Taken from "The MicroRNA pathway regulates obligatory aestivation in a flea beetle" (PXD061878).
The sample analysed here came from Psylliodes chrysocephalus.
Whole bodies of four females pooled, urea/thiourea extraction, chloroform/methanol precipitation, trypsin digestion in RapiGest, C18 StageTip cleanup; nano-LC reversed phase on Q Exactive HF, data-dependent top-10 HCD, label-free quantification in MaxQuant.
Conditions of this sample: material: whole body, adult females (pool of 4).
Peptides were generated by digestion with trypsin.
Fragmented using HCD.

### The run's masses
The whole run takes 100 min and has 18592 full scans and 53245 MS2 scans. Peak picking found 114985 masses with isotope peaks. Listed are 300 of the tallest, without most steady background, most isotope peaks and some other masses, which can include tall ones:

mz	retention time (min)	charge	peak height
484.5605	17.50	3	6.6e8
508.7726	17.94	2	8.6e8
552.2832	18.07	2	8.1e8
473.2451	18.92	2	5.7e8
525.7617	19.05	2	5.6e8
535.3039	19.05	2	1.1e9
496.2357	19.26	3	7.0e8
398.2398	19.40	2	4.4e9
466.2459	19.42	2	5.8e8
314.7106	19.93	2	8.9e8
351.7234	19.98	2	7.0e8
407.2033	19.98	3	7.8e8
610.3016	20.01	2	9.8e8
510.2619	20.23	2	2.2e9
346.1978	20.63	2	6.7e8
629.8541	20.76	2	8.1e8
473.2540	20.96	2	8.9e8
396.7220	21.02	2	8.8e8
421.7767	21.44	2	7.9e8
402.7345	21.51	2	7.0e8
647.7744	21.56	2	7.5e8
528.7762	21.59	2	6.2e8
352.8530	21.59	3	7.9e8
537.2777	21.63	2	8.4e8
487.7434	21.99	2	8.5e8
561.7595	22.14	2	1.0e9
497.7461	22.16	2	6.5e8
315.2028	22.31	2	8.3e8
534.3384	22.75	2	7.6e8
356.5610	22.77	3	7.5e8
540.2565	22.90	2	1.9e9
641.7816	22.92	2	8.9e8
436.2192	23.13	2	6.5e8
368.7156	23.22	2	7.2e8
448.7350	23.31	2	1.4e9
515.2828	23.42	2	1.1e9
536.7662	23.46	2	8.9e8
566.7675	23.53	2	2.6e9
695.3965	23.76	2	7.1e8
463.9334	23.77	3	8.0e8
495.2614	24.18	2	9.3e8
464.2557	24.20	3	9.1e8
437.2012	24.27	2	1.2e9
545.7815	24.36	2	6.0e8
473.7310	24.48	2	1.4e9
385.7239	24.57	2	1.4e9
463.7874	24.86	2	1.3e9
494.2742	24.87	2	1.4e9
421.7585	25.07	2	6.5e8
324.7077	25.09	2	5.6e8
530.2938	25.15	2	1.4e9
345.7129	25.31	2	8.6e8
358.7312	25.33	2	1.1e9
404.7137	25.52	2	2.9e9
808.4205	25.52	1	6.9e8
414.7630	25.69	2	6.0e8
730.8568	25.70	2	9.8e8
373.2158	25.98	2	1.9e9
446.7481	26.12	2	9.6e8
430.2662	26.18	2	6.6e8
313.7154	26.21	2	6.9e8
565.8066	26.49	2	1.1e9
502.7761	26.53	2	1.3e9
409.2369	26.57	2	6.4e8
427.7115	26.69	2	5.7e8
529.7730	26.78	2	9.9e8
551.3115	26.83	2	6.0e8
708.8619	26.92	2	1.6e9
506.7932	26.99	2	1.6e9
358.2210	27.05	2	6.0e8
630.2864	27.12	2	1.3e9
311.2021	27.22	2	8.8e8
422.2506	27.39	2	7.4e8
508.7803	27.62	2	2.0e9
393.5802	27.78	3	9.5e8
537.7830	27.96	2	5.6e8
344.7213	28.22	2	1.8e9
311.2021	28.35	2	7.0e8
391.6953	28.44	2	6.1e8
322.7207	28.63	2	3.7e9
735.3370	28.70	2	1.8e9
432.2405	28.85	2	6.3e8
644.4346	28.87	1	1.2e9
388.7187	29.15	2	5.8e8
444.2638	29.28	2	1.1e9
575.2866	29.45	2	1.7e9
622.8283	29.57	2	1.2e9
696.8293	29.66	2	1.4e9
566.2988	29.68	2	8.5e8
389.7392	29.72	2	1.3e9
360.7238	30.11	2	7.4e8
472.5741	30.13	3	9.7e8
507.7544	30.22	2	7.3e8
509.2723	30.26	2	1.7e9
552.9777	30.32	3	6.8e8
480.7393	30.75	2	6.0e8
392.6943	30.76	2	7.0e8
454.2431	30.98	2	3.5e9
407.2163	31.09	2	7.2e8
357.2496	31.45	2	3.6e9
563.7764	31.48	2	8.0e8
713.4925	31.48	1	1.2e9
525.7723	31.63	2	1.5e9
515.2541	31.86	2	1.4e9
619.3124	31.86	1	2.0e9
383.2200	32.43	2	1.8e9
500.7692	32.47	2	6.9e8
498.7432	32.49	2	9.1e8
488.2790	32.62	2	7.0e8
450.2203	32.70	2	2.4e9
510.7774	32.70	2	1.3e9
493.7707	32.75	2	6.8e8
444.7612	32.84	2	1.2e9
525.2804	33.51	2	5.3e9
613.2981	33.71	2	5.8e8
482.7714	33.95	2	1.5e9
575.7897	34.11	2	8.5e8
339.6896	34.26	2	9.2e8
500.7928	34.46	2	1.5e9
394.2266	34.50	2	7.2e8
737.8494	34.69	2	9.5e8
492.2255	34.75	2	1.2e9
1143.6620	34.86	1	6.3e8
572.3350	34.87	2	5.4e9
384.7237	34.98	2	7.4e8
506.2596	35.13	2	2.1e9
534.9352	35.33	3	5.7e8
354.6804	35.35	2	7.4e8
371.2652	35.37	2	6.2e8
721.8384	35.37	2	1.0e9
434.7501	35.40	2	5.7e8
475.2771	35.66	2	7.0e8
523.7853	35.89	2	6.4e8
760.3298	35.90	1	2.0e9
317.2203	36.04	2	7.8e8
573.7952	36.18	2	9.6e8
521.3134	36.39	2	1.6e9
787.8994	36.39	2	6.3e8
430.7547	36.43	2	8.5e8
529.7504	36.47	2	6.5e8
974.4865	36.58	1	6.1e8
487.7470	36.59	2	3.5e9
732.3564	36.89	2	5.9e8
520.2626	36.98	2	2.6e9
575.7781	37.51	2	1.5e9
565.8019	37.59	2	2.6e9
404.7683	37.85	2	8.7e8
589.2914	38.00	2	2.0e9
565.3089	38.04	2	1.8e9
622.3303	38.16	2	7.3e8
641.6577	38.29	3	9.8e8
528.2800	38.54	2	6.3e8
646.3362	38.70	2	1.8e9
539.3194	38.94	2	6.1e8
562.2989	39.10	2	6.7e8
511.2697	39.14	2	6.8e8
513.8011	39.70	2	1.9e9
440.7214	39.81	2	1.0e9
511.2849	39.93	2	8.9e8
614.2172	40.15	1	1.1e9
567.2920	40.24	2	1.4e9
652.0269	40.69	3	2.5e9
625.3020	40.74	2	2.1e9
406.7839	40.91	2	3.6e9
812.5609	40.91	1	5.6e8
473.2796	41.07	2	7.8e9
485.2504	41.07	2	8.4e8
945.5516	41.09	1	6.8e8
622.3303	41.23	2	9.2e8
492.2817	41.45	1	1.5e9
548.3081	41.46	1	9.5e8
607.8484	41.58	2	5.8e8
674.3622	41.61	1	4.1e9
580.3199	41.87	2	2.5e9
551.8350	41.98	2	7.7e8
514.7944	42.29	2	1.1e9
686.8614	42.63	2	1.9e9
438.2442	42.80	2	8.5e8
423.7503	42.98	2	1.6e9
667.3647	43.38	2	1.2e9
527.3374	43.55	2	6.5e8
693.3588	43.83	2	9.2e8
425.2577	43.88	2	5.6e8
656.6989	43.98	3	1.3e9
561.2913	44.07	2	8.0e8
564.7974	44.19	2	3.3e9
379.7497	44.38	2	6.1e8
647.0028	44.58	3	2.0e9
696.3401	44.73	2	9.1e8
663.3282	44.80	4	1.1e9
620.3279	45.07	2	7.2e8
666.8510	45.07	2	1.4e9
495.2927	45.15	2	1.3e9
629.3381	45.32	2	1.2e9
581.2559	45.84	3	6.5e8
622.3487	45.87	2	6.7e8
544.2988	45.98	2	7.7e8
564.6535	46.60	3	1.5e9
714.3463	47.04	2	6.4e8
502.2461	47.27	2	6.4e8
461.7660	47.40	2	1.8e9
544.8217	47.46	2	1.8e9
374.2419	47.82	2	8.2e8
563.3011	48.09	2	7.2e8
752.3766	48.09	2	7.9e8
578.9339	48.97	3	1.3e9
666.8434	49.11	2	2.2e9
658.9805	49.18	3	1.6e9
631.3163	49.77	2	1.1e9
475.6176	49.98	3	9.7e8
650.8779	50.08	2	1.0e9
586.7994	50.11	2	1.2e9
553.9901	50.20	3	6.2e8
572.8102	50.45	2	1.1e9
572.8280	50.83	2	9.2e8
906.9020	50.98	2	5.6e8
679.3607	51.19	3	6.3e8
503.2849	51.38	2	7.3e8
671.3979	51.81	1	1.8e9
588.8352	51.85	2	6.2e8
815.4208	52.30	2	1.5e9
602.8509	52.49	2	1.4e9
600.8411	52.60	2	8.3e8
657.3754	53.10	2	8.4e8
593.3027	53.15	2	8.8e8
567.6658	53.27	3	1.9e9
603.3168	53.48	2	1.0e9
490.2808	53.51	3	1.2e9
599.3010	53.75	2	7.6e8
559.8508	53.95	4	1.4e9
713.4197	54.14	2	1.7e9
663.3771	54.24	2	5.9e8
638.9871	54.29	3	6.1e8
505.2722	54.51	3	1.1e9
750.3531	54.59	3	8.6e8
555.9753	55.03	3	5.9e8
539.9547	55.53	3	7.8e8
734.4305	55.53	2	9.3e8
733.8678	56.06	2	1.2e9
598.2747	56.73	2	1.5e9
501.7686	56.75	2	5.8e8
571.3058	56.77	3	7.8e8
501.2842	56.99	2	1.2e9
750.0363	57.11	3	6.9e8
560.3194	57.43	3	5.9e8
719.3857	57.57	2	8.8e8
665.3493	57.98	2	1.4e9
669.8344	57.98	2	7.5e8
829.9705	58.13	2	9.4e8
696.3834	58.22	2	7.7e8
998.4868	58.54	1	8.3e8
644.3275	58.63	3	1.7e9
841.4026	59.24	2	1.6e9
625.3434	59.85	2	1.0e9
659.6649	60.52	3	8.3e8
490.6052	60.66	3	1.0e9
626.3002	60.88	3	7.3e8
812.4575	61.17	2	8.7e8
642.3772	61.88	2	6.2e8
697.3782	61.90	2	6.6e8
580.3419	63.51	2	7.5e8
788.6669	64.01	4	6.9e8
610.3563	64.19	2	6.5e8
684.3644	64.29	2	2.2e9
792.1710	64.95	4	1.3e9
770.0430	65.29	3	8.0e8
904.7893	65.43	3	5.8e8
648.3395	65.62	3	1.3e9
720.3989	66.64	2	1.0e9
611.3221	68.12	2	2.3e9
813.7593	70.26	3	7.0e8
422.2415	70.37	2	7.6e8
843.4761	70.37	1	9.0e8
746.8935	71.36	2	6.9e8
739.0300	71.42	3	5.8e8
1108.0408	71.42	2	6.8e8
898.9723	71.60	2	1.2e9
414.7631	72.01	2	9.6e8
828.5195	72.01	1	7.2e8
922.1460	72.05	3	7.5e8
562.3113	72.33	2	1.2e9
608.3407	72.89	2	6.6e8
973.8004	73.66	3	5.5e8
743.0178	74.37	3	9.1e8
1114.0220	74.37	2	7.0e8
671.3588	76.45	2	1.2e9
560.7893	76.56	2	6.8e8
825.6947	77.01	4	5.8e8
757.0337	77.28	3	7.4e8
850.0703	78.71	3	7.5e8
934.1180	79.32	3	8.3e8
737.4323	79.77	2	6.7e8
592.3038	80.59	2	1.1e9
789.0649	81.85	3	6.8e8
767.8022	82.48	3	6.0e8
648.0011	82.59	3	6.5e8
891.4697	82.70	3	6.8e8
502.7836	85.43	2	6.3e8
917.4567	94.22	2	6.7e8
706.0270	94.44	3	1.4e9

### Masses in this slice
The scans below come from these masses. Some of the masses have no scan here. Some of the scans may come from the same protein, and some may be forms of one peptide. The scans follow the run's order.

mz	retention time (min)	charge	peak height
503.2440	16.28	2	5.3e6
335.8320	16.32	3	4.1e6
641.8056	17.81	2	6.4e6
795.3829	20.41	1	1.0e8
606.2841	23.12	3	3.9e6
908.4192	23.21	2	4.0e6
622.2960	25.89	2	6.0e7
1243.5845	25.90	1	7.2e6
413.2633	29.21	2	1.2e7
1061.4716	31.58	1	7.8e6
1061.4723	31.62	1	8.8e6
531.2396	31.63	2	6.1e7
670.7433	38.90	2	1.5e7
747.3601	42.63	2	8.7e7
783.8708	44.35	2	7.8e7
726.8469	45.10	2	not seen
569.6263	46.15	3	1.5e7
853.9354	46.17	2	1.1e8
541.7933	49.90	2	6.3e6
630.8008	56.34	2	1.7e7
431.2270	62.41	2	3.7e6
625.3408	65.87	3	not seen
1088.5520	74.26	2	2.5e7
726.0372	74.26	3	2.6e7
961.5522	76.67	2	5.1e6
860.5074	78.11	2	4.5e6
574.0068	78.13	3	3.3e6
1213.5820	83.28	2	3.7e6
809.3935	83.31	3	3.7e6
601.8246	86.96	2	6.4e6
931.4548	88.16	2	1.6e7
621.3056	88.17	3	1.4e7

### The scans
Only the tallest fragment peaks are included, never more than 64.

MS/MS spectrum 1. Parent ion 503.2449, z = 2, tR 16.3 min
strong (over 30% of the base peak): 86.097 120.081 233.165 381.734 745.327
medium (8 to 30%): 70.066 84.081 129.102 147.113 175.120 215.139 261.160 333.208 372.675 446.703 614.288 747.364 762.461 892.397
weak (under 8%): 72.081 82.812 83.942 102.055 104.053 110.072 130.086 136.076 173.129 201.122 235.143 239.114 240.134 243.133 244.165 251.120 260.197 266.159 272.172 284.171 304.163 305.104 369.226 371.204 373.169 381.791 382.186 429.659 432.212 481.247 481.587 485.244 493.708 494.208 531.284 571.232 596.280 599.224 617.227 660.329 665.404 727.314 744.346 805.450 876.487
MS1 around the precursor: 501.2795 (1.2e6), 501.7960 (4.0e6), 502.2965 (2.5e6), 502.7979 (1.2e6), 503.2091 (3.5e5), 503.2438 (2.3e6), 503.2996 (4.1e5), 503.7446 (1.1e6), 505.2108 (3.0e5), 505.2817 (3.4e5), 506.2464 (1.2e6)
Rank 1: IFMENSHK
Reliability: confident
Protein: Cathepsin L (PSYICH_LOCUS10168, A0A9P0D0D5)
Annotation: imm. L/I at 86.097, a2 at 233.165, y6 at 745.327, imm. F at 120.081, y1-H2O at 129.102, b2 at 261.160, imm. K-NH3 at 84.081, y7 at 892.397, y7++ at 446.703, y5 at 614.288, y1 at 147.113, imm. H at 110.072, y4 at 485.244, y2 at 284.171, y6++ at 373.169, y1-NH3 at 130.086, y3 at 371.204, y6-H2O at 727.314, y2-H2O at 266.159, imm. M at 104.053, imm. E at 102.055, y5-H2O at 596.280

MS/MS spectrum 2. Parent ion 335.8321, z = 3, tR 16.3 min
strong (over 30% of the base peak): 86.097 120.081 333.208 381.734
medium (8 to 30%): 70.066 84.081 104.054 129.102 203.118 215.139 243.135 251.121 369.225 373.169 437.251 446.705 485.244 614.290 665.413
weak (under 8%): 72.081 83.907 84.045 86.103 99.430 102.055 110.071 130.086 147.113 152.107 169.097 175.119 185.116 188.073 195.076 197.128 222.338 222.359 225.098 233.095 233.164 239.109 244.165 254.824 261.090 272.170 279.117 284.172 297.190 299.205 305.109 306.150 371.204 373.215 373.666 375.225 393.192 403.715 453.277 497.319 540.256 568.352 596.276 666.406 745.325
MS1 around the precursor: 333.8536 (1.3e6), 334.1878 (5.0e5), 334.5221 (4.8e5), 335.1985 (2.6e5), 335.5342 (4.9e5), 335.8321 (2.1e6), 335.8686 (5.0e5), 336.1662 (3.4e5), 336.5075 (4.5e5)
Same neutral mass as scan 1, at another charge and at about the same time. Shared peaks include scan 1's y1, y2, y3, y4, y5, y6, y6++ and y7++.
Rank 1: IFMENSHK
Reliability: confident
Protein: Cathepsin L (PSYICH_LOCUS10168, A0A9P0D0D5)
Annotation: imm. L/I at 86.097, imm. F at 120.081, internal-FM-CO at 251.121, y5 at 614.290, y1-H2O at 129.102, y7++ at 446.705, y6++ at 373.169, imm. K-NH3 at 84.081, imm. M at 104.054, y4 at 485.244, imm. E at 102.055, y6 at 745.325, y1 at 147.113, imm. H at 110.071, y5-H2O at 596.276, imm. E-H2O at 84.045, a2 at 233.164, y3 at 371.204, y1-NH3 at 130.086, internal-FM at 279.117, internal-ME-CO at 233.095, y2 at 284.172, internal-SH at 225.098, internal-ME at 261.090

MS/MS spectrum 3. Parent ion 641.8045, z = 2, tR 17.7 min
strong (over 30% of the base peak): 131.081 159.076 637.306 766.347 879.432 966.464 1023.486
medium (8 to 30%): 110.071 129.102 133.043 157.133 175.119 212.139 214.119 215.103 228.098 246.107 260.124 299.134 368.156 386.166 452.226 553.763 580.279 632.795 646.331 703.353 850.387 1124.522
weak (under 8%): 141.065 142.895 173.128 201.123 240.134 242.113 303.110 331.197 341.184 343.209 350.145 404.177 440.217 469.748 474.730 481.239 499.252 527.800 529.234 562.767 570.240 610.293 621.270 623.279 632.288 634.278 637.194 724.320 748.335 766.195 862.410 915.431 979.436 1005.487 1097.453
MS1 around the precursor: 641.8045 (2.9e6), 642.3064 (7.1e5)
Rank 1: SATGSLEGQNYR
Reliability: confident
Protein: Cathepsin L (PSYICH_LOCUS10168, A0A9P0D0D5)
Annotation: y6 at 766.347, y5 at 637.306, y9 at 1023.486, b2 at 159.076, y7 at 879.432, a2 at 131.081, y8 at 966.464, y10 at 1124.522, y10-H2O++ at 553.763, internal-TGS at 246.107, b3 at 260.124, y1 at 175.119, y3 at 452.226, b4-H2O at 299.134, b5-H2O at 386.166, internal-TGS-H2O at 228.098, parent-H2O++ at 632.795, y4 at 580.279, b6-H2O at 499.252, b3-H2O at 242.113, b5 at 404.177, y8-H2O++ at 474.730, y10++ at 562.767, internal-SL-CO at 173.128, y6-H2O at 748.335, b2-H2O at 141.065, y7-NH3 at 862.410, y7++ at 440.217, internal-SL at 201.123

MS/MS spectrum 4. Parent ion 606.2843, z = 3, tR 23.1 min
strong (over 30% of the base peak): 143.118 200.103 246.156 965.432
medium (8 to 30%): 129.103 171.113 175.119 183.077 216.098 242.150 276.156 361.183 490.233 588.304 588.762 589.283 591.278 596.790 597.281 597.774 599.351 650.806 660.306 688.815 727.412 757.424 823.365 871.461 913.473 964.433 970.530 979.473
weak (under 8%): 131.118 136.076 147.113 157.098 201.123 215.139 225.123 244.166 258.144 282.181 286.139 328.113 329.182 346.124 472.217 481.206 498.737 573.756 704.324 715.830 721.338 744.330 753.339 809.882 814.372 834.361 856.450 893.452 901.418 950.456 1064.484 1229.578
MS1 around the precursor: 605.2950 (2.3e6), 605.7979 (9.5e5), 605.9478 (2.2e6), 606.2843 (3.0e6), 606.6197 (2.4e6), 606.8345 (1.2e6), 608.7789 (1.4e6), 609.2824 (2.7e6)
Rank 1: GIDTEASYPYKAEDEK with an M+1 precursor
Reliability: fairly confident
Protein: Cathepsin L (PSYICH_LOCUS10168, A0A9P0D0D5)
Annotation: a2 at 143.118, y8 at 979.473, y14++ at 823.365, b2 at 171.113, y1-H2O at 129.103, y2 at 276.156, y11++ at 650.806, y1 at 147.113, a3 at 258.144, imm. Y at 136.076, b3 at 286.139, y10 at 1229.578, b13-H2O++ at 704.324

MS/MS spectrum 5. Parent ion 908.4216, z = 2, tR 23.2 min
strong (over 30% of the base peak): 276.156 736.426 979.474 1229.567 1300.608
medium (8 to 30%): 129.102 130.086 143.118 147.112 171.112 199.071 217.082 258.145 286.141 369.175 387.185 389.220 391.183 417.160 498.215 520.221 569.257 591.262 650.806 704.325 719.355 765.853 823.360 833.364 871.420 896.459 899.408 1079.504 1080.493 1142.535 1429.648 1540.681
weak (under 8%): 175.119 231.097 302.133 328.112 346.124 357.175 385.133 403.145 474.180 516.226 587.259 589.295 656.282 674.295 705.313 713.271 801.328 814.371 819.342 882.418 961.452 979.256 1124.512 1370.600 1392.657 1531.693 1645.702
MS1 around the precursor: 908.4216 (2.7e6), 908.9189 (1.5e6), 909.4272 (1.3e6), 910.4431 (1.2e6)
Rank 1: GIDTEASYPYKAEDEK
Reliability: confident
Protein: Cathepsin L (PSYICH_LOCUS10168, A0A9P0D0D5)
Annotation: y8 at 979.474, y11 at 1300.608, y10 at 1229.567, y2 at 276.156, y9 at 1142.535, a3 at 258.145, a2 at 143.118, b3 at 286.141, y14++ at 823.360, y13++ at 765.853, y5 at 591.262, b14 at 1540.681, parent-H2O++ at 899.408, b2 at 171.112, y12 at 1429.648, b13-H2O++ at 704.325, internal-DT at 217.082, internal-PYK at 389.220, y6 at 719.355, y1-H2O at 129.102, b4 at 387.185, y3 at 391.183, b4-H2O at 369.175, y1 at 147.112, b5-H2O at 498.215, y1-NH3 at 130.086, y11++ at 650.806, y4 at 520.221, b6-H2O at 569.257, internal-DT-H2O at 199.071, internal-DTEA at 417.160, b7-H2O at 656.282, internal-DTE-H2O at 328.112, internal-DTE at 346.124, y8-H2O at 961.452, b6 at 587.259, b8-H2O at 819.342, internal-TE at 231.097, b5 at 516.226, y7 at 882.418, internal-TEA at 302.133, y14 at 1645.702, y14-H2O++ at 814.371, b7 at 674.295, internal-PYKAE at 589.295, y9-H2O at 1124.512

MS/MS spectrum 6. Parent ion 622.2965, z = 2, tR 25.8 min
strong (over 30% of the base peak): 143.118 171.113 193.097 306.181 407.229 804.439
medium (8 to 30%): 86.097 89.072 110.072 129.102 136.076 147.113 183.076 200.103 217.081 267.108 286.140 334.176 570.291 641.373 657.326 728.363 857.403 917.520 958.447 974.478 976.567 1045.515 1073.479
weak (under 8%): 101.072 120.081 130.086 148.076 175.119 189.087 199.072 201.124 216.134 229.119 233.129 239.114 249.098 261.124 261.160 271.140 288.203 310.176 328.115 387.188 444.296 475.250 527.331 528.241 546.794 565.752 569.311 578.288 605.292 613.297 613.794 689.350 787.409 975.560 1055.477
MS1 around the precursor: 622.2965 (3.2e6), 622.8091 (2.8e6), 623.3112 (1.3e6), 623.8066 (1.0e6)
Against scan 5, this peptide measures about 572.25 Da lighter. Recurring here: that scan's b2, b3, b4 and y1. Shifted by that mass: scan 5's y7 to 310.176 (y2 here), y8 to 407.229 (y3 here), y9 to 570.291 (y4 here), y10 to 657.326 (y5 here), y11 to 728.363 (y6 here).
Rank 1: GIDTEASYPYK
Reliability: confident
Protein: Cathepsin L (PSYICH_LOCUS10168, A0A9P0D0D5)
Annotation: a2 at 143.118, y3 at 407.229, b2 at 171.113, y9 at 1073.479, y6 at 728.363, imm. L/I at 86.097, y7 at 857.403, y1 at 147.113, y8 at 958.447, b3 at 286.140, y4 at 570.291, y5 at 657.326, imm. Y at 136.076, y1-H2O at 129.102, y2 at 310.176, y9-H2O at 1055.477, y1-NH3 at 130.086, y9-H2O++ at 528.241, b4 at 387.188
Probably co-isolated: AQAGLDDVADAAK (2+, m/z 622.81): b2 at 200.103, b3 at 271.140, y5 at 475.250, y7 at 689.350, y10 at 974.478, y11 at 1045.515

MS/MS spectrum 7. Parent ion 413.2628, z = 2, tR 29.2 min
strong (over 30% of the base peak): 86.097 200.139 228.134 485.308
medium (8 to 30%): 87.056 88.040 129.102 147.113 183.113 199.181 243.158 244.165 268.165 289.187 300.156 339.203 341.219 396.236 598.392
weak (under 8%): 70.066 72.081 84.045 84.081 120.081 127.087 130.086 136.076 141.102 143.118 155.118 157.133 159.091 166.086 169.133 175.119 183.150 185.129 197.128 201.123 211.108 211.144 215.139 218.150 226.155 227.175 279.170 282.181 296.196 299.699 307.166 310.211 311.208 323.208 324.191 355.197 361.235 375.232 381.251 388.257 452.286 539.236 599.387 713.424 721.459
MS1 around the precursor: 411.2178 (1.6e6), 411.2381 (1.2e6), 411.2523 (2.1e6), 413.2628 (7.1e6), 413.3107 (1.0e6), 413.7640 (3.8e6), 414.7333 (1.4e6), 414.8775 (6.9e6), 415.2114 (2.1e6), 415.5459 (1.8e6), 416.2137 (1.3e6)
Rank 1: NLLPVAAK
Reliability: confident
Protein: Lipase maturation factor (PSYICH_LOCUS7248, A0A9P0GDQ7)
Annotation: a2 at 200.139, imm. L/I at 86.097, y5 at 485.308, b2 at 228.134, y6 at 598.392, b3 at 341.219, y3 at 289.187, internal-LL-CO at 199.181, internal-PVA at 268.165, internal-PVAA at 339.203, y5++ at 243.158, y1 at 147.113, y1-H2O at 129.102, a1 at 87.056, imm. P at 70.066, internal-PV at 197.128, imm. V at 72.081, y2 at 218.150, imm. K-NH3 at 84.081, b2-NH3 at 211.108, internal-PV-CO at 169.133, internal-LL at 227.175, y1-NH3 at 130.086, b3-NH3 at 324.191, y4 at 388.257, internal-LP-CO at 183.150, b3-H2O at 323.208, internal-LP at 211.144, internal-LPVA at 381.251, y2-NH3 at 201.123, y6++ at 299.699, internal-LPV at 310.211

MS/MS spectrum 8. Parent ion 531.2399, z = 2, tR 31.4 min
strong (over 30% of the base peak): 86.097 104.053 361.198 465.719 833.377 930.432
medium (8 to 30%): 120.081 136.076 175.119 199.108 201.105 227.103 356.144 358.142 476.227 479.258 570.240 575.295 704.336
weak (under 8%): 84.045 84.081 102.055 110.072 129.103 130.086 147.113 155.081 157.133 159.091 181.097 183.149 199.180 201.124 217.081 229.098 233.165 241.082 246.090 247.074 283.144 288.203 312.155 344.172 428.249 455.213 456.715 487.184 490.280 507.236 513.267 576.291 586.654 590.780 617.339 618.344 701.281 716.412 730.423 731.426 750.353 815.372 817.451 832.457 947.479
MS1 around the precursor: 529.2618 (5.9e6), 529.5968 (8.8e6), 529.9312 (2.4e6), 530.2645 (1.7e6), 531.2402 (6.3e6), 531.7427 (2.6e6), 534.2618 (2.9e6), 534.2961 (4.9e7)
Rank 1: MPEEVDWR
Reliability: confident
Protein: Cathepsin L (PSYICH_LOCUS10168, A0A9P0D0D5)
Annotation: y2 at 361.198, y7++ at 465.719, imm. M at 104.053, y6 at 833.377, y7 at 930.432, y5 at 704.336, internal-PE at 227.103, internal-PEEVD at 570.240, internal-PE-CO at 199.108, y1 at 175.119, internal-PEE at 356.144, a2 at 201.105, y4 at 575.295, y3 at 476.227, b3 at 358.142, b2 at 229.098, b6 at 701.281, y7-H2O++ at 456.715, y2-NH3 at 344.172, y6-H2O at 815.372, imm. E at 102.055, internal-PEEV at 455.213, b4 at 487.184, imm. E-H2O at 84.045, imm. W at 159.091

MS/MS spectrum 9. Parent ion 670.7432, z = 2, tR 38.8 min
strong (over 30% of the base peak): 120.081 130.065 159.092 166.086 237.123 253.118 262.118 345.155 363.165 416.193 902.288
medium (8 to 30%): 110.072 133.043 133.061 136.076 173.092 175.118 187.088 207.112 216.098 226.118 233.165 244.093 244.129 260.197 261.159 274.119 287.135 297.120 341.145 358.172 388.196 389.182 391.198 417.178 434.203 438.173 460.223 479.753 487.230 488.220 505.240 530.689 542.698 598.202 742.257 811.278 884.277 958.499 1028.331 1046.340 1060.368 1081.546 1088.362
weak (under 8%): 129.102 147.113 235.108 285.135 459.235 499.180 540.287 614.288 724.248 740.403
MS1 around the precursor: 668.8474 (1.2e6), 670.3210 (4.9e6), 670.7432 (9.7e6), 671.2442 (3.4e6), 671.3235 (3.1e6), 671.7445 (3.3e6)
Rank 1: DQGHC[+57.0215]GSC[+57.0215]WSF
Reliability: confident
Protein: Cathepsin L (PSYICH_LOCUS10168, A0A9P0D0D5)
Annotation: imm. W at 159.092, y2 at 253.118, y1 at 166.086, imm. F at 120.081, b8 at 902.288, a2 at 216.098, b7 at 742.257, b8-H2O at 884.277, imm. H at 110.072, b9 at 1088.362, b4 at 438.173, b2 at 244.093, a9 at 1060.368, b5 at 598.202, imm. C(cam) at 133.043, y2-H2O at 235.108, b7-H2O at 724.248

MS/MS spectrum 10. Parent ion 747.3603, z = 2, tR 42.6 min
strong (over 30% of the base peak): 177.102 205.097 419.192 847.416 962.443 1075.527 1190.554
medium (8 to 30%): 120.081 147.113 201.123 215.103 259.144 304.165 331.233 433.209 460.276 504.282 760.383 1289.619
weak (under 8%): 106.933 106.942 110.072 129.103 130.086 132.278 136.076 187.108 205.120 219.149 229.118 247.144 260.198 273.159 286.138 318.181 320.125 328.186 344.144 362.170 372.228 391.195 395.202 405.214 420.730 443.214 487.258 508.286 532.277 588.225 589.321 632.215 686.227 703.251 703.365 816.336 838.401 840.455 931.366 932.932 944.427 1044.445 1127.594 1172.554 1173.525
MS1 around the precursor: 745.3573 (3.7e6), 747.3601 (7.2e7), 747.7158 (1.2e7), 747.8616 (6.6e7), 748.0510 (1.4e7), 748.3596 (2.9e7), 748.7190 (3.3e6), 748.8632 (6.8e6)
Rank 1: GFVDIDSGNEEALK
Reliability: confident
Protein: Cathepsin L (PSYICH_LOCUS10168, A0A9P0D0D5)
Annotation: b2 at 205.097, y9 at 962.443, a2 at 177.102, y11 at 1190.554, y8 at 847.416, b4 at 419.192, y10 at 1075.527, b3 at 304.165, imm. F at 120.081, y7 at 760.383, internal-VD at 215.103, y3 at 331.233, y1 at 147.113, y12 at 1289.619, internal-DI-CO at 201.123, y4 at 460.276, a5 at 504.282, b5 at 532.277, y1-NH3 at 130.086, internal-DI at 229.118, y2 at 260.198, y9-H2O at 944.427, internal-FVD at 362.170, y6 at 703.365, y1-H2O at 129.103, y5 at 589.321, internal-VDID at 443.214, internal-VD-CO at 187.108, y11-H2O at 1172.554, y11-NH3 at 1173.525, internal-FV-CO at 219.149, internal-FV at 247.144, internal-DID at 344.144, internal-VDI at 328.186, a4 at 391.195

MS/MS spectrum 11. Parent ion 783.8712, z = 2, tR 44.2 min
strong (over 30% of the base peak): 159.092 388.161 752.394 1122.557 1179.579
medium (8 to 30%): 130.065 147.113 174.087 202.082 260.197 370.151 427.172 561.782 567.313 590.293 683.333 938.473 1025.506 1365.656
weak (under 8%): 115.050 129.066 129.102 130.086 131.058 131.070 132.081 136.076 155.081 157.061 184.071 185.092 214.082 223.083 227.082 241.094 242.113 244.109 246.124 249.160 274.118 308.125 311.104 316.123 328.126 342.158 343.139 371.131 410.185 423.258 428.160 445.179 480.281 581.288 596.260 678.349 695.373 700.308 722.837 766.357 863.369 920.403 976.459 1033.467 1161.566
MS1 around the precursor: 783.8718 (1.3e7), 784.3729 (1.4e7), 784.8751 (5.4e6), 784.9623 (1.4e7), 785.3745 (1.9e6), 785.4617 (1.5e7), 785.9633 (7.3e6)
Rank 1: NSWGPSWGQSGYIK
Reliability: confident
Protein: Cathepsin L (PSYICH_LOCUS10168, A0A9P0D0D5)
Annotation: imm. W at 159.092, y11 at 1179.579, y10 at 1122.557, y7 at 752.394, b3 at 388.161, y10++ at 561.782, b2 at 202.082, y8 at 938.473, b3-H2O at 370.151, b4-H2O at 427.172, y5 at 567.313, a2 at 174.087, y9 at 1025.506, y11++ at 590.293, y1 at 147.113, y12++ at 683.333, y2 at 260.197, y12 at 1365.656, y4 at 480.281, b4 at 445.179, y6 at 695.373, internal-SW at 274.118, b3-NH3 at 371.131, y1-NH3 at 130.086, imm. Y at 136.076, internal-WG at 244.109, y1-H2O at 129.102, internal-SW-CO at 246.124, b4-NH3 at 428.160, y11-H2O at 1161.566, internal-PS at 185.092, y3 at 423.258, internal-GPS at 242.113, internal-SGY at 308.125, internal-GP at 155.081, y6-NH3 at 678.349, b2-H2O at 184.071, y11-H2O++ at 581.288

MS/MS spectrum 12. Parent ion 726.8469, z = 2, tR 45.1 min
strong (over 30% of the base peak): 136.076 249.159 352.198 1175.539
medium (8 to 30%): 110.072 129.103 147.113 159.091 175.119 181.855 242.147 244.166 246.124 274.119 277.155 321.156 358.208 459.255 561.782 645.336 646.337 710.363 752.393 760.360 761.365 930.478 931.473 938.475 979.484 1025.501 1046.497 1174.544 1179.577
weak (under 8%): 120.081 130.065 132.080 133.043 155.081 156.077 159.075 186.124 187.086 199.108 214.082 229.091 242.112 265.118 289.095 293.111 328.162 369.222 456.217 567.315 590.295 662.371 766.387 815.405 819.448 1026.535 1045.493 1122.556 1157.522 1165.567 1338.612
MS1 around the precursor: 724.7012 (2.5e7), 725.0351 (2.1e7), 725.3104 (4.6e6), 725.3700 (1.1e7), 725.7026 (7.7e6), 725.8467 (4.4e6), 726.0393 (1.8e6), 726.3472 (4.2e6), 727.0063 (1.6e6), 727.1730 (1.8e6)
Compared with scan 11, this peptide measures about 114.05 Da lighter. Shared peaks include scan 11's y5, y7, y8, y9, y10, y10++, y11 and y11++. Moved by the same mass: scan 11's b3 to 274.119 (b2 here).
Rank 1: SWGPSWGQSGYIK
Reliability: confident
Protein: Cathepsin L (PSYICH_LOCUS10168, A0A9P0D0D5)
Annotation: imm. Y at 136.076, a2 at 246.124, y11 at 1179.577, y7 at 752.393, imm. W at 159.091, b2 at 274.119, y1-H2O at 129.103, y10++ at 561.782, y8 at 938.475, y9 at 1025.501, y1 at 147.113, y11++ at 590.295, y10 at 1122.556, y5 at 567.315, internal-GPS at 242.112

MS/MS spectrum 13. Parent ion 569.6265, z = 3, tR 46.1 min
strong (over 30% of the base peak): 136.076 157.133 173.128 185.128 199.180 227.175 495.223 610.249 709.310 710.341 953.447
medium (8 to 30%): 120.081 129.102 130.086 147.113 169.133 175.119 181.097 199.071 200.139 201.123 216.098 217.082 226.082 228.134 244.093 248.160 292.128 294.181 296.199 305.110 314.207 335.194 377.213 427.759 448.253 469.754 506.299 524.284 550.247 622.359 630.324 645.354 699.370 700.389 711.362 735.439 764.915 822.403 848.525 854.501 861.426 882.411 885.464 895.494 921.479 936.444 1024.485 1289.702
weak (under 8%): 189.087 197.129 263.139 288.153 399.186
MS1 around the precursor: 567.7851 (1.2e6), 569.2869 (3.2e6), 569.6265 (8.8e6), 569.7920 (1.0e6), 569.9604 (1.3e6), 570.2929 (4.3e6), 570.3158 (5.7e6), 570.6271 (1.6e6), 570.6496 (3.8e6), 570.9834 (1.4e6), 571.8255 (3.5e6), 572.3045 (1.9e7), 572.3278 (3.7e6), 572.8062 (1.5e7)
Rank 1: LISLSEQNLVDC[+57.0215]STK
Reliability: confident
Protein: Cathepsin L (PSYICH_LOCUS10168, A0A9P0D0D5)
Annotation: y6 at 709.310, y5 at 610.249, a2 at 199.180, y4 at 495.223, b2 at 227.175, y1-H2O at 129.102, y8 at 936.444, y7 at 822.403, y3 at 335.194, y1 at 147.113, b3 at 314.207, b3-H2O at 296.199, b8 at 885.464, y1-NH3 at 130.086, y2 at 248.160, internal-SLS at 288.153
Probably co-isolated: LAAGDWFTTR (2+, m/z 569.29): y1 at 175.119, b2 at 185.128, y3 at 377.213, y4 at 524.284, y7 at 882.411, y8 at 953.447, y9 at 1024.485

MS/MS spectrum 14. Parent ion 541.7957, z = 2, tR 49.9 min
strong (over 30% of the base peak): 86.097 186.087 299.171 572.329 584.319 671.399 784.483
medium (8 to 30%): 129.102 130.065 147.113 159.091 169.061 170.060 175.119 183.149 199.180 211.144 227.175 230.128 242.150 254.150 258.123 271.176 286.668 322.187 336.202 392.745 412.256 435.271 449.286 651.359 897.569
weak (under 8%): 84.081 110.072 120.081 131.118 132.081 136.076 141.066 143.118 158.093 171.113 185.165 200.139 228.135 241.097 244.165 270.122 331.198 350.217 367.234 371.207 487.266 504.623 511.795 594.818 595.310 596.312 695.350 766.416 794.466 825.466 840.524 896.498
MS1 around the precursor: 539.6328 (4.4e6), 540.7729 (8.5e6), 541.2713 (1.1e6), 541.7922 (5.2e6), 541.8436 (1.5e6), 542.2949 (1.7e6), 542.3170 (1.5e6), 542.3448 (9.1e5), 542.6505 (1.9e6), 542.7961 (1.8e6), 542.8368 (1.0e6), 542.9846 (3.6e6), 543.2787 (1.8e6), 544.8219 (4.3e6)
Rank 1: WALQPPGWK
Reliability: confident
Protein: Glycylpeptide N-tetradecanoyltransferase (PSYICH_LOCUS3245, A0A9P0CL48)
Annotation: imm. L/I at 86.097, y5 at 584.319, imm. W at 159.091, b2 at 258.123, y1-H2O at 129.102, y1 at 147.113, a2 at 230.128, b5 at 596.312, y8 at 896.498, y7 at 825.466, imm. K-NH3 at 84.081, b3 at 371.207, y6-NH3 at 695.350, y4 at 487.266

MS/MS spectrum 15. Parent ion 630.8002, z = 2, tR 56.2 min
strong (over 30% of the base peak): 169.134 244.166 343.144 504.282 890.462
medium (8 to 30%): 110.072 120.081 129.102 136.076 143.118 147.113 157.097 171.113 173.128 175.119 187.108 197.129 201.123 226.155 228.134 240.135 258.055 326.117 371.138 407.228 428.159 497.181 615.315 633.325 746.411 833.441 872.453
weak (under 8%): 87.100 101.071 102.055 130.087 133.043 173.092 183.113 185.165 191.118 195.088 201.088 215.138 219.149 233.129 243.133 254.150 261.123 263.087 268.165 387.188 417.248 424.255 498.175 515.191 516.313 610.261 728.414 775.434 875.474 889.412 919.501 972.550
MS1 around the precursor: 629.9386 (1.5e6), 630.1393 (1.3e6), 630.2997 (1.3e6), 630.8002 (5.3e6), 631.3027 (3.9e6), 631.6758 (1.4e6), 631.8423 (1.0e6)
Rank 1: C[+57.0215]N[-17.0265]IGSIEPYPK
Reliability: leaning
Protein: Glucose dehydrogenase (PSYICH_LOCUS8397, A0A9P0CXX8), if the peptide is right
Annotation: y2 at 244.166, y8 at 890.462, y4 at 504.282, a3 at 343.144, b3 at 371.138, imm. Y at 136.076, b4 at 428.159, y5-H2O at 615.315, y1-H2O at 129.102, b5-H2O at 497.181, y7 at 833.441, y6 at 746.411, y5 at 633.325, y1 at 147.113, internal-SI at 201.123, y2-H2O at 226.155, b2 at 258.055, y8-H2O at 872.453, internal-IG-CO at 143.118, y3 at 407.228, internal-SI-CO at 173.128, internal-IG at 171.113, y1-NH3 at 130.087, internal-SI-H2O at 183.113, b5 at 515.191, b6-H2O at 610.261, internal-IE at 243.133, internal-PY-CO at 233.129, a1 at 133.043, internal-PY at 261.123, internal-IE-CO at 215.138, imm. E at 102.055, internal-GSIE at 387.188

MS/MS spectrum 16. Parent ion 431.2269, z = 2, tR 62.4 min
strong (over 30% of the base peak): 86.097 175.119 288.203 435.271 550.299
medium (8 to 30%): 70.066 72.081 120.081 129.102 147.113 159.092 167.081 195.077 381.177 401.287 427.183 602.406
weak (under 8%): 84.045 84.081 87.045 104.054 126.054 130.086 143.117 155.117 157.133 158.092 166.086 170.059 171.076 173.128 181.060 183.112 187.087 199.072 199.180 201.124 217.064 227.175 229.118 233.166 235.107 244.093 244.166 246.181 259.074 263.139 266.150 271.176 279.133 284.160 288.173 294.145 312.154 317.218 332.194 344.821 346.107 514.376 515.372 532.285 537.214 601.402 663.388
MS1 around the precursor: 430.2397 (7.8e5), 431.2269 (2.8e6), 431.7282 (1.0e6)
Rank 1: [-17.0265]-QSLDFIR
Reliability: confident
Protein: Lipase maturation factor (PSYICH_LOCUS7248, A0A9P0GDQ7)
Annotation: imm. L/I at 86.097, y2 at 288.203, y1 at 175.119, y3 at 435.271, y4 at 550.299, imm. F at 120.081, b4 at 427.183, internal-LD at 229.118, internal-SL at 201.124, internal-SL-CO at 173.128, b3 at 312.154, b3-H2O at 294.145, a2 at 171.076, b2 at 199.072, y4-H2O at 532.285, internal-SL-H2O at 183.112, y2-NH3 at 271.176, a3 at 284.160, y1-NH3 at 158.092, y5 at 663.388, a1 at 84.045, y5++ at 332.194, b2-H2O at 181.060

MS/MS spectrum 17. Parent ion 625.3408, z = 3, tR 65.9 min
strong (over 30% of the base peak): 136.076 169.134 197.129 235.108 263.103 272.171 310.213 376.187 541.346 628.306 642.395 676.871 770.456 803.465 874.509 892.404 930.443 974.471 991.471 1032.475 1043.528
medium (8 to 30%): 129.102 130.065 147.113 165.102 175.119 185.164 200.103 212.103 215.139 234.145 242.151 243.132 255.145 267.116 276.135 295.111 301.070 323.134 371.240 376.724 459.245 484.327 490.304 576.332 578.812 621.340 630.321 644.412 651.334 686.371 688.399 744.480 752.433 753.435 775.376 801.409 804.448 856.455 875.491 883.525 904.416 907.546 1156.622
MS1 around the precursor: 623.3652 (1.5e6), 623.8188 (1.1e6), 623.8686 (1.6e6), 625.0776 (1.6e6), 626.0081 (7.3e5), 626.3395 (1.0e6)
Rank 1: EPNPPIDEVIQTGIVPR
Reliability: confident
Protein: Importin subunit alpha (PSYICH_LOCUS14783, A0A9P0GI08)
Annotation: y6 at 642.395, y5 at 541.346, y7 at 770.456, b8 at 892.404, internal-IVP at 310.213, b9 at 991.471, y2 at 272.171, y1 at 175.119, y7-H2O++ at 376.724, b3-H2O at 323.134, y3 at 371.240, y7-NH3 at 753.435, y4 at 484.327, b6-H2O at 630.321, y2-NH3 at 255.145, internal-PPIDEV at 651.334, y7-H2O at 752.433

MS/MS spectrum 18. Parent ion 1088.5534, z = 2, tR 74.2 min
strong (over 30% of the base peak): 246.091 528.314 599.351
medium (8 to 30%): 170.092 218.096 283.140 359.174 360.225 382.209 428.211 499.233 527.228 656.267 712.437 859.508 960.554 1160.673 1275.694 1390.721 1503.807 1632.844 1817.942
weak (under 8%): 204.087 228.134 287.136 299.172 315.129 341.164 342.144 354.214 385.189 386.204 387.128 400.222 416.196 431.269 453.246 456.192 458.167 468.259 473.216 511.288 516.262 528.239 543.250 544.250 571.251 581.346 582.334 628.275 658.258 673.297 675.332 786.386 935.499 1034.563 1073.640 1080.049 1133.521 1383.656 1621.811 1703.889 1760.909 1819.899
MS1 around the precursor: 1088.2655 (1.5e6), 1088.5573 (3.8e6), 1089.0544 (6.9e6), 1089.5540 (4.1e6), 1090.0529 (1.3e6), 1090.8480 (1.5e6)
Rank 1: NMLGGAELDDSITFIAPANVK
Reliability: confident
Protein: Cathepsin L (PSYICH_LOCUS10168, A0A9P0D0D5)
Annotation: y5 at 528.314, y6 at 599.351, b2 at 246.091, b3 at 359.174, y9 at 960.554, a2 at 218.096, y13 at 1390.721, y18 at 1817.942, y14 at 1503.807, y7 at 712.437, y8 at 859.508, y15 at 1632.844, y12 at 1275.694, internal-PANV at 382.209, y11 at 1160.673, internal-PAN at 283.140, b6-NH3 at 527.228, b7-NH3 at 656.267, y3 at 360.225, b7 at 673.297, b6 at 544.250, y5-NH3 at 511.288, y17 at 1760.909, y10 at 1073.640, internal-GGAE at 315.129, b4 at 416.196, b5-NH3 at 456.192, parent-NH3++ at 1080.049, y16 at 1703.889, b3-NH3 at 342.144, internal-LGG at 228.134, b5 at 473.216, a6 at 516.262, b3-H2O at 341.164, internal-LGGA at 299.172, b8 at 786.386

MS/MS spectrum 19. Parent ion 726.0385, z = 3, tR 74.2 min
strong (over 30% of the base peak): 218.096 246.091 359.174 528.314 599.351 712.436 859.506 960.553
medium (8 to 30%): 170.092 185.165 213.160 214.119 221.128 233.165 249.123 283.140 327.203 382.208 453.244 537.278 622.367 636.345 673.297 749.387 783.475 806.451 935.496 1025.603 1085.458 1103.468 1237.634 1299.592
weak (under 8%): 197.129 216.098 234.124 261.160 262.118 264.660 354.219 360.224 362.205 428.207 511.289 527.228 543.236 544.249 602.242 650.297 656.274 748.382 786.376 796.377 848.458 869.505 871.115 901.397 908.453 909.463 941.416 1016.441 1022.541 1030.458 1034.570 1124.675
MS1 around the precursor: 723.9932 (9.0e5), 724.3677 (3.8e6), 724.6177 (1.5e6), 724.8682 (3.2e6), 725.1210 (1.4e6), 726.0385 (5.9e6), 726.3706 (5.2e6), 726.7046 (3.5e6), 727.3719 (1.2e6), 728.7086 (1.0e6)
The same neutral mass as scan 18, at another charge and at about the same time. Recurring here: scan 18's b7, b8, y3, y5, y6, y7, y8 and y9.
Rank 1: NMLGGAELDDSITFIAPANVK
Reliability: confident
Protein: Cathepsin L (PSYICH_LOCUS10168, A0A9P0D0D5)
Annotation: y5 at 528.314, y6 at 599.351, y7 at 712.436, y9 at 960.553, b2 at 246.091, y8 at 859.506, a2 at 218.096, b3 at 359.174, internal-TF-CO at 221.128, internal-TF at 249.123, internal-PAN at 283.140, internal-NV at 214.119, internal-PANV at 382.208, b11-H2O at 1085.458, b11 at 1103.468, b7 at 673.297, internal-FI-CO at 233.165, b13-H2O at 1299.592, y3 at 360.224, y18++ at 909.463, b7-NH3 at 656.274, y5-NH3 at 511.289, b6 at 544.249, internal-ITF at 362.205, internal-FI at 261.160, y5++ at 264.660, b10 at 1016.441, b8 at 786.376, b6-NH3 at 527.228

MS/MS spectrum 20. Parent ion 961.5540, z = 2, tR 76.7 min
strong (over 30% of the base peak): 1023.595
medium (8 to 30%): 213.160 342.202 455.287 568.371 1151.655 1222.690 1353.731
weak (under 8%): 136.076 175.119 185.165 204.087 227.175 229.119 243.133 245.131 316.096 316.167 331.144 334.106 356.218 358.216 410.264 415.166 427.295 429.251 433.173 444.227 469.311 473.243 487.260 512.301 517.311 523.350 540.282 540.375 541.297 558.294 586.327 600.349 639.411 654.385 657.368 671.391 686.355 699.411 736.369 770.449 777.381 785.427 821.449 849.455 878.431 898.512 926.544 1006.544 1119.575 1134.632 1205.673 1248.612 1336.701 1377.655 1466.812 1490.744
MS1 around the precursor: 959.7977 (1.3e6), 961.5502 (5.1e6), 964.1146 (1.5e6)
Rank 1: LVELLMAQPPNVVSAALR with an M+1 precursor
Reliability: confident
Protein: Importin subunit alpha (PSYICH_LOCUS14783, A0A9P0GI08)
Annotation: y10 at 1023.595, b3 at 342.202, b4 at 455.287, y12 at 1222.690, y11 at 1151.655, y13 at 1353.731, b5 at 568.371, b2 at 213.160, internal-ELL at 356.218, a2 at 185.165, b7 at 770.449, y9 at 926.544, y10++ at 512.301, y11-NH3 at 1134.632, b6 at 699.411, y14 at 1466.812, a4 at 427.295, internal-EL at 243.133, y1 at 175.119, y5 at 517.311, a5 at 540.375, internal-LL at 227.175, internal-ELLM at 487.260, internal-LMAQ at 444.227, internal-LM at 245.131, internal-VE at 229.119, internal-MAQ at 331.144, b8 at 898.512, y12-NH3 at 1205.673, internal-LMA at 316.167, internal-LLMA at 429.251, internal-LLM at 358.216, y13-NH3 at 1336.701

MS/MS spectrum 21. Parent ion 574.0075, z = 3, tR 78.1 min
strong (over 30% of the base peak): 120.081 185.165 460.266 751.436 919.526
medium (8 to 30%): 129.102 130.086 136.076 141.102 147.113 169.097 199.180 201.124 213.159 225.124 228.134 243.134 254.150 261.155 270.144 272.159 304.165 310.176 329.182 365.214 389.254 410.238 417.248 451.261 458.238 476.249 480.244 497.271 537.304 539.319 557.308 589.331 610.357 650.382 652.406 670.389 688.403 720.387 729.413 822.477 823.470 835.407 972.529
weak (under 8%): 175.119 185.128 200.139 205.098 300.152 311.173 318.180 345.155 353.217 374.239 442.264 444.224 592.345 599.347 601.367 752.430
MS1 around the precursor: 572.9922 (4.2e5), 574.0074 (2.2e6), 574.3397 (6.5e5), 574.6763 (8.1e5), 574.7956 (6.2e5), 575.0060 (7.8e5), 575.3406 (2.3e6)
Rank 1: LVGFISAIPATLNIYK
Reliability: confident
Protein: Glycylpeptide N-tetradecanoyltransferase (PSYICH_LOCUS3245, A0A9P0CL48)
Annotation: y8 at 919.526, y8++ at 460.266, imm. F at 120.081, a2 at 185.165, y6 at 751.436, y7 at 822.477, internal-PA-CO at 141.102, internal-PA at 169.097, internal-PATLNI at 610.357, internal-PATLN at 497.271, y8-H2O++ at 451.261, imm. Y at 136.076, b7 at 688.403, y1 at 147.113, y4 at 537.304, b2 at 213.159, internal-LN at 228.134, y1-H2O at 129.102, y2 at 310.176, internal-TLN at 329.182, internal-IS at 201.124, internal-ISA-H2O at 254.150, internal-PAT at 270.144, y1-NH3 at 130.086, y5 at 650.382, internal-ISA at 272.159, b7-H2O at 670.389, b4 at 417.248, a4 at 389.254, internal-VGF at 304.165, internal-TLNI at 442.264, internal-GFI at 318.180, internal-LN-CO at 200.139, internal-TLN-H2O at 311.173, internal-GF at 205.098, internal-AI at 185.128, internal-AIPA at 353.217
Probably co-isolated: LPVTQLVEELNIINK (3+, m/z 575.01): y2 at 261.155, y3 at 374.239, b5 at 539.319, y5 at 601.367, b6 at 652.406

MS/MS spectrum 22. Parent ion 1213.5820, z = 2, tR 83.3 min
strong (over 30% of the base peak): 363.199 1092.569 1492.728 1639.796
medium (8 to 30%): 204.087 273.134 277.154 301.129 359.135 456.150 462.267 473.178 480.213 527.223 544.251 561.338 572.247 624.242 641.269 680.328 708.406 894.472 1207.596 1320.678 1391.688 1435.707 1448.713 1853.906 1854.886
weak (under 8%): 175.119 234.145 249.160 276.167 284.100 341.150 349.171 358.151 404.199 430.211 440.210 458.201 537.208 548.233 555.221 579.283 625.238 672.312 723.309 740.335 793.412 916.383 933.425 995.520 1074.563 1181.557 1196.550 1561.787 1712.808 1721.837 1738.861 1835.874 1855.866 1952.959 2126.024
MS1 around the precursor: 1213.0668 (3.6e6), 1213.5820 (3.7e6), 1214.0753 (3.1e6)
Rank 1: YLVSQNC[+57.0215]IGPLC[+57.0215]DLLTVMDSK
Reliability: fairly confident
Protein: Importin subunit alpha (PSYICH_LOCUS14783, A0A9P0GI08)
Annotation: y13 at 1448.713, y4 at 480.213, b2 at 277.154, y6 at 680.328, y12 at 1391.688, y16 at 1835.874, y2 at 234.145, y5 at 579.283, y14 at 1561.787, a2 at 249.160, y3 at 349.171, y7 at 793.412, y10 at 1181.557, y15 at 1721.837

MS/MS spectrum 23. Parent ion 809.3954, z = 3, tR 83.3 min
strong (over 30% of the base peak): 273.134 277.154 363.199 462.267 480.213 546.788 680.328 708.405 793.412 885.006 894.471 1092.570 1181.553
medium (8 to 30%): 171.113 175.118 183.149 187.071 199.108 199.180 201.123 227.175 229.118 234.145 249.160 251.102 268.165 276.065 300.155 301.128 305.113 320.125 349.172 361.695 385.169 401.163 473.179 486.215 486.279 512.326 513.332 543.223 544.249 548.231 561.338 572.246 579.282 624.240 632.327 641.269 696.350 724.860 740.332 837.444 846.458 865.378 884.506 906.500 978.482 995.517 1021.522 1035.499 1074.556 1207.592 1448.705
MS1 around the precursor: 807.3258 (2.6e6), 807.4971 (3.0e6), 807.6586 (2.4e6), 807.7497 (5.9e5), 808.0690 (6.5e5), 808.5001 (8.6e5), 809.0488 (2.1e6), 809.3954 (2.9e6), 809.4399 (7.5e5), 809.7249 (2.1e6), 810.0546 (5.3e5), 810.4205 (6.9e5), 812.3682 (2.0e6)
The same neutral mass as scan 22, at another charge and at about the same time. Recurring here: that scan's y2, y3, y4, y5, y6, y7, y10 and y13.
Rank 1: YLVSQNC[+57.0215]IGPLC[+57.0215]DLLTVMDSK
Reliability: confident
Protein: Importin subunit alpha (PSYICH_LOCUS14783, A0A9P0GI08)
Annotation: y6 at 680.328, y7 at 793.412, b2 at 277.154, y4 at 480.213, y10 at 1181.553, a2 at 249.160, y9 at 1021.522, y5 at 579.282, y2 at 234.145, y12++ at 696.350, y13 at 1448.705, y8 at 906.500, y3 at 349.172, b9 at 1035.499, internal-IGP at 268.165, b8 at 978.482, y13++ at 724.860

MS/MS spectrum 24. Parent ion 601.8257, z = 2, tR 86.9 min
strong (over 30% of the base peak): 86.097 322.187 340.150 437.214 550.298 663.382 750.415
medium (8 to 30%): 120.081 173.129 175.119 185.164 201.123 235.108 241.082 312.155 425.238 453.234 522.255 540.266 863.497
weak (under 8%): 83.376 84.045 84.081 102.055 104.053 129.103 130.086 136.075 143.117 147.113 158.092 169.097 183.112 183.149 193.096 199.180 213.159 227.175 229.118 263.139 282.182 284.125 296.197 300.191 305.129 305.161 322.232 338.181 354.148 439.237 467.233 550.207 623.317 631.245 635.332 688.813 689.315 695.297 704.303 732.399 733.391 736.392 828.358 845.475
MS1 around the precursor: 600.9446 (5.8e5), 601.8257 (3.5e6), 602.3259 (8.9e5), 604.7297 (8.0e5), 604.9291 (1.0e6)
Rank 1: [-17.0265]-QEVLSLIDFR
Reliability: confident
Protein: Lipase maturation factor (PSYICH_LOCUS7248, A0A9P0GDQ7)
Annotation: y6 at 750.415, y2 at 322.187, imm. L/I at 86.097, b3 at 340.150, y5 at 663.382, y4 at 550.298, y3 at 437.214, a3 at 312.155, y7 at 863.497, b5-H2O at 522.255, b4 at 453.234, y1 at 175.119, internal-LS at 201.123, imm. F at 120.081, b5 at 540.266, a4 at 425.238, b2 at 241.082, internal-LS-CO at 173.129, internal-VL-CO at 185.164, internal-VLS-H2O at 282.182, internal-LS-H2O at 183.112, internal-VL at 213.159, internal-LI-CO at 199.180, internal-LI at 227.175, y6-H2O at 732.399, internal-VLS at 300.191, y2-NH3 at 305.161, y6-NH3 at 733.391, a1 at 84.045, y1-NH3 at 158.092, internal-EV at 229.118, imm. E at 102.055

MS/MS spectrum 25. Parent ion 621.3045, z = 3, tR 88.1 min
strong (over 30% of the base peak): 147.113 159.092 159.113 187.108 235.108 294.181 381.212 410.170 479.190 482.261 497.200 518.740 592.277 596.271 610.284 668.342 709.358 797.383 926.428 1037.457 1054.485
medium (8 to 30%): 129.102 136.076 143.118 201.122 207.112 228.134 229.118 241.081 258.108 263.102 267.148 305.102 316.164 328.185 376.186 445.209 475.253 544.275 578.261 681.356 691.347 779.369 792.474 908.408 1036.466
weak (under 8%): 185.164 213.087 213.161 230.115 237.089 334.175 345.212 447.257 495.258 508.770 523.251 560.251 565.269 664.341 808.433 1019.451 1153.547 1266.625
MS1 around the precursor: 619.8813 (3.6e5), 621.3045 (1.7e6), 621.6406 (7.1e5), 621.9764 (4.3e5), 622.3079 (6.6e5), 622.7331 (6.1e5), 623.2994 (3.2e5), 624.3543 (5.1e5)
Rank 1: VSFFDLVQEEWTSFK
Reliability: confident
Protein: Cathepsin L (PSYICH_LOCUS10168, A0A9P0D0D5)
Annotation: y7 at 926.428, y4 at 482.261, y5 at 668.342, y8-NH3 at 1037.457, imm. W at 159.092, y6 at 797.383, y8 at 1054.485, y3 at 381.212, y8-H2O++ at 518.740, internal-FFD at 410.170, b6 at 709.358, a2 at 159.113, y1 at 147.113, b5 at 596.271, b2 at 187.108, internal-SFFD at 497.200, internal-SF at 235.108, y2 at 294.181, internal-SF-CO at 207.112, b3-H2O at 316.164, y1-H2O at 129.102, internal-FDL at 376.186, internal-FD at 263.102, a6 at 681.356, internal-DL at 229.118, internal-VQ at 228.134, internal-QE at 258.108, y8-H2O at 1036.466, y6-H2O at 779.369, y7-H2O at 908.408, internal-DLV at 328.185, internal-DL-CO at 201.122, b5-H2O at 578.261, internal-FDLV at 475.253, internal-LV-CO at 185.164, b7 at 808.433, y9 at 1153.547, b3 at 334.175, internal-QE-CO at 230.115, internal-FFDL at 523.251, internal-LV at 213.161, y10 at 1266.625

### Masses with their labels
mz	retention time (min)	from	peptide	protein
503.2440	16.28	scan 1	IFMENSHK	Cathepsin L (A0A9P0D0D5)
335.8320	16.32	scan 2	IFMENSHK	Cathepsin L (A0A9P0D0D5)
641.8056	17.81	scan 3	SATGSLEGQNYR	Cathepsin L (A0A9P0D0D5)
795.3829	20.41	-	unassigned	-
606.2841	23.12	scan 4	GIDTEASYPYKAEDEK with an M+1 precursor	Cathepsin L (A0A9P0D0D5)
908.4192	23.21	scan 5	GIDTEASYPYKAEDEK	Cathepsin L (A0A9P0D0D5)
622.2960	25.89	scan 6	GIDTEASYPYK	Cathepsin L (A0A9P0D0D5)
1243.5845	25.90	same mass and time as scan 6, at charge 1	GIDTEASYPYK	Cathepsin L (A0A9P0D0D5)
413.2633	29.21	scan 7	NLLPVAAK	Lipase maturation factor (A0A9P0GDQ7)
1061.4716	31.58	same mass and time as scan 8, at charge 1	MPEEVDWR	Cathepsin L (A0A9P0D0D5)
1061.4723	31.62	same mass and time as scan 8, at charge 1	MPEEVDWR	Cathepsin L (A0A9P0D0D5)
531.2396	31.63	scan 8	MPEEVDWR	Cathepsin L (A0A9P0D0D5)
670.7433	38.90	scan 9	DQGHC[+57.0215]GSC[+57.0215]WSF	Cathepsin L (A0A9P0D0D5)
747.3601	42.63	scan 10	GFVDIDSGNEEALK	Cathepsin L (A0A9P0D0D5)
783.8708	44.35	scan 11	NSWGPSWGQSGYIK	Cathepsin L (A0A9P0D0D5)
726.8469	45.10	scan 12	SWGPSWGQSGYIK	Cathepsin L (A0A9P0D0D5)
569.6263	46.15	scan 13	LISLSEQNLVDC[+57.0215]STK	Cathepsin L (A0A9P0D0D5)
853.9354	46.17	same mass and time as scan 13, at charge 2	LISLSEQNLVDC[+57.0215]STK	Cathepsin L (A0A9P0D0D5)
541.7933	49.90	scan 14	WALQPPGWK	Glycylpeptide N-tetradecanoyltransferase (A0A9P0CL48)
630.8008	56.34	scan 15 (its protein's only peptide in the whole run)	C[+57.0215]N[-17.0265]IGSIEPYPK (uncertain)	Glucose dehydrogenase (A0A9P0CXX8), if the peptide is right (rests on one peptide)
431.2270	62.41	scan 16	[-17.0265]-QSLDFIR	Lipase maturation factor (A0A9P0GDQ7)
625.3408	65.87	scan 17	EPNPPIDEVIQTGIVPR	Importin subunit alpha (A0A9P0GI08)
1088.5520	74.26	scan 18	NMLGGAELDDSITFIAPANVK	Cathepsin L (A0A9P0D0D5)
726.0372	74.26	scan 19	NMLGGAELDDSITFIAPANVK	Cathepsin L (A0A9P0D0D5)
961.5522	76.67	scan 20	LVELLMAQPPNVVSAALR with an M+1 precursor	Importin subunit alpha (A0A9P0GI08)
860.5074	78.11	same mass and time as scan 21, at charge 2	LVGFISAIPATLNIYK	Glycylpeptide N-tetradecanoyltransferase (A0A9P0CL48)
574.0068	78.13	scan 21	LVGFISAIPATLNIYK	Glycylpeptide N-tetradecanoyltransferase (A0A9P0CL48)
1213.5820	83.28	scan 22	YLVSQNC[+57.0215]IGPLC[+57.0215]DLLTVMDSK	Importin subunit alpha (A0A9P0GI08)
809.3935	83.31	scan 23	YLVSQNC[+57.0215]IGPLC[+57.0215]DLLTVMDSK	Importin subunit alpha (A0A9P0GI08)
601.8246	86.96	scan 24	[-17.0265]-QEVLSLIDFR	Lipase maturation factor (A0A9P0GDQ7)
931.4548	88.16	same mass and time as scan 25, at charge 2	VSFFDLVQEEWTSFK	Cathepsin L (A0A9P0D0D5)
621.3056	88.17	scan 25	VSFFDLVQEEWTSFK	Cathepsin L (A0A9P0D0D5)

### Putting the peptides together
- Scans 1, 2, 3, 4, 5, 6, 8, 9, 10, 11, 12, 13, 18, 19 and 25: 12 peptides of Cathepsin L (PSYICH_LOCUS10168, A0A9P0D0D5). These scans cover residues 17-31, 50-57, 99-127, 137-159, 164-178, 201-216, 230-243 and 304-317 of its 337 residues.
- Scans 7, 16 and 24: 3 peptides of Lipase maturation factor (PSYICH_LOCUS7248, A0A9P0GDQ7). These scans cover residues 514-523, 583-590 and 599-605 of its 636 residues.
- Scans 14 and 21: 2 peptides of Glycylpeptide N-tetradecanoyltransferase (PSYICH_LOCUS3245, A0A9P0CL48). These scans cover residues 185-193 and 208-223 of its 481 residues.
- Scans 17, 20, 22 and 23: 3 peptides of Importin subunit alpha (PSYICH_LOCUS14783, A0A9P0GI08). These scans cover residues 102-118, 289-306 and 406-426 of its 526 residues.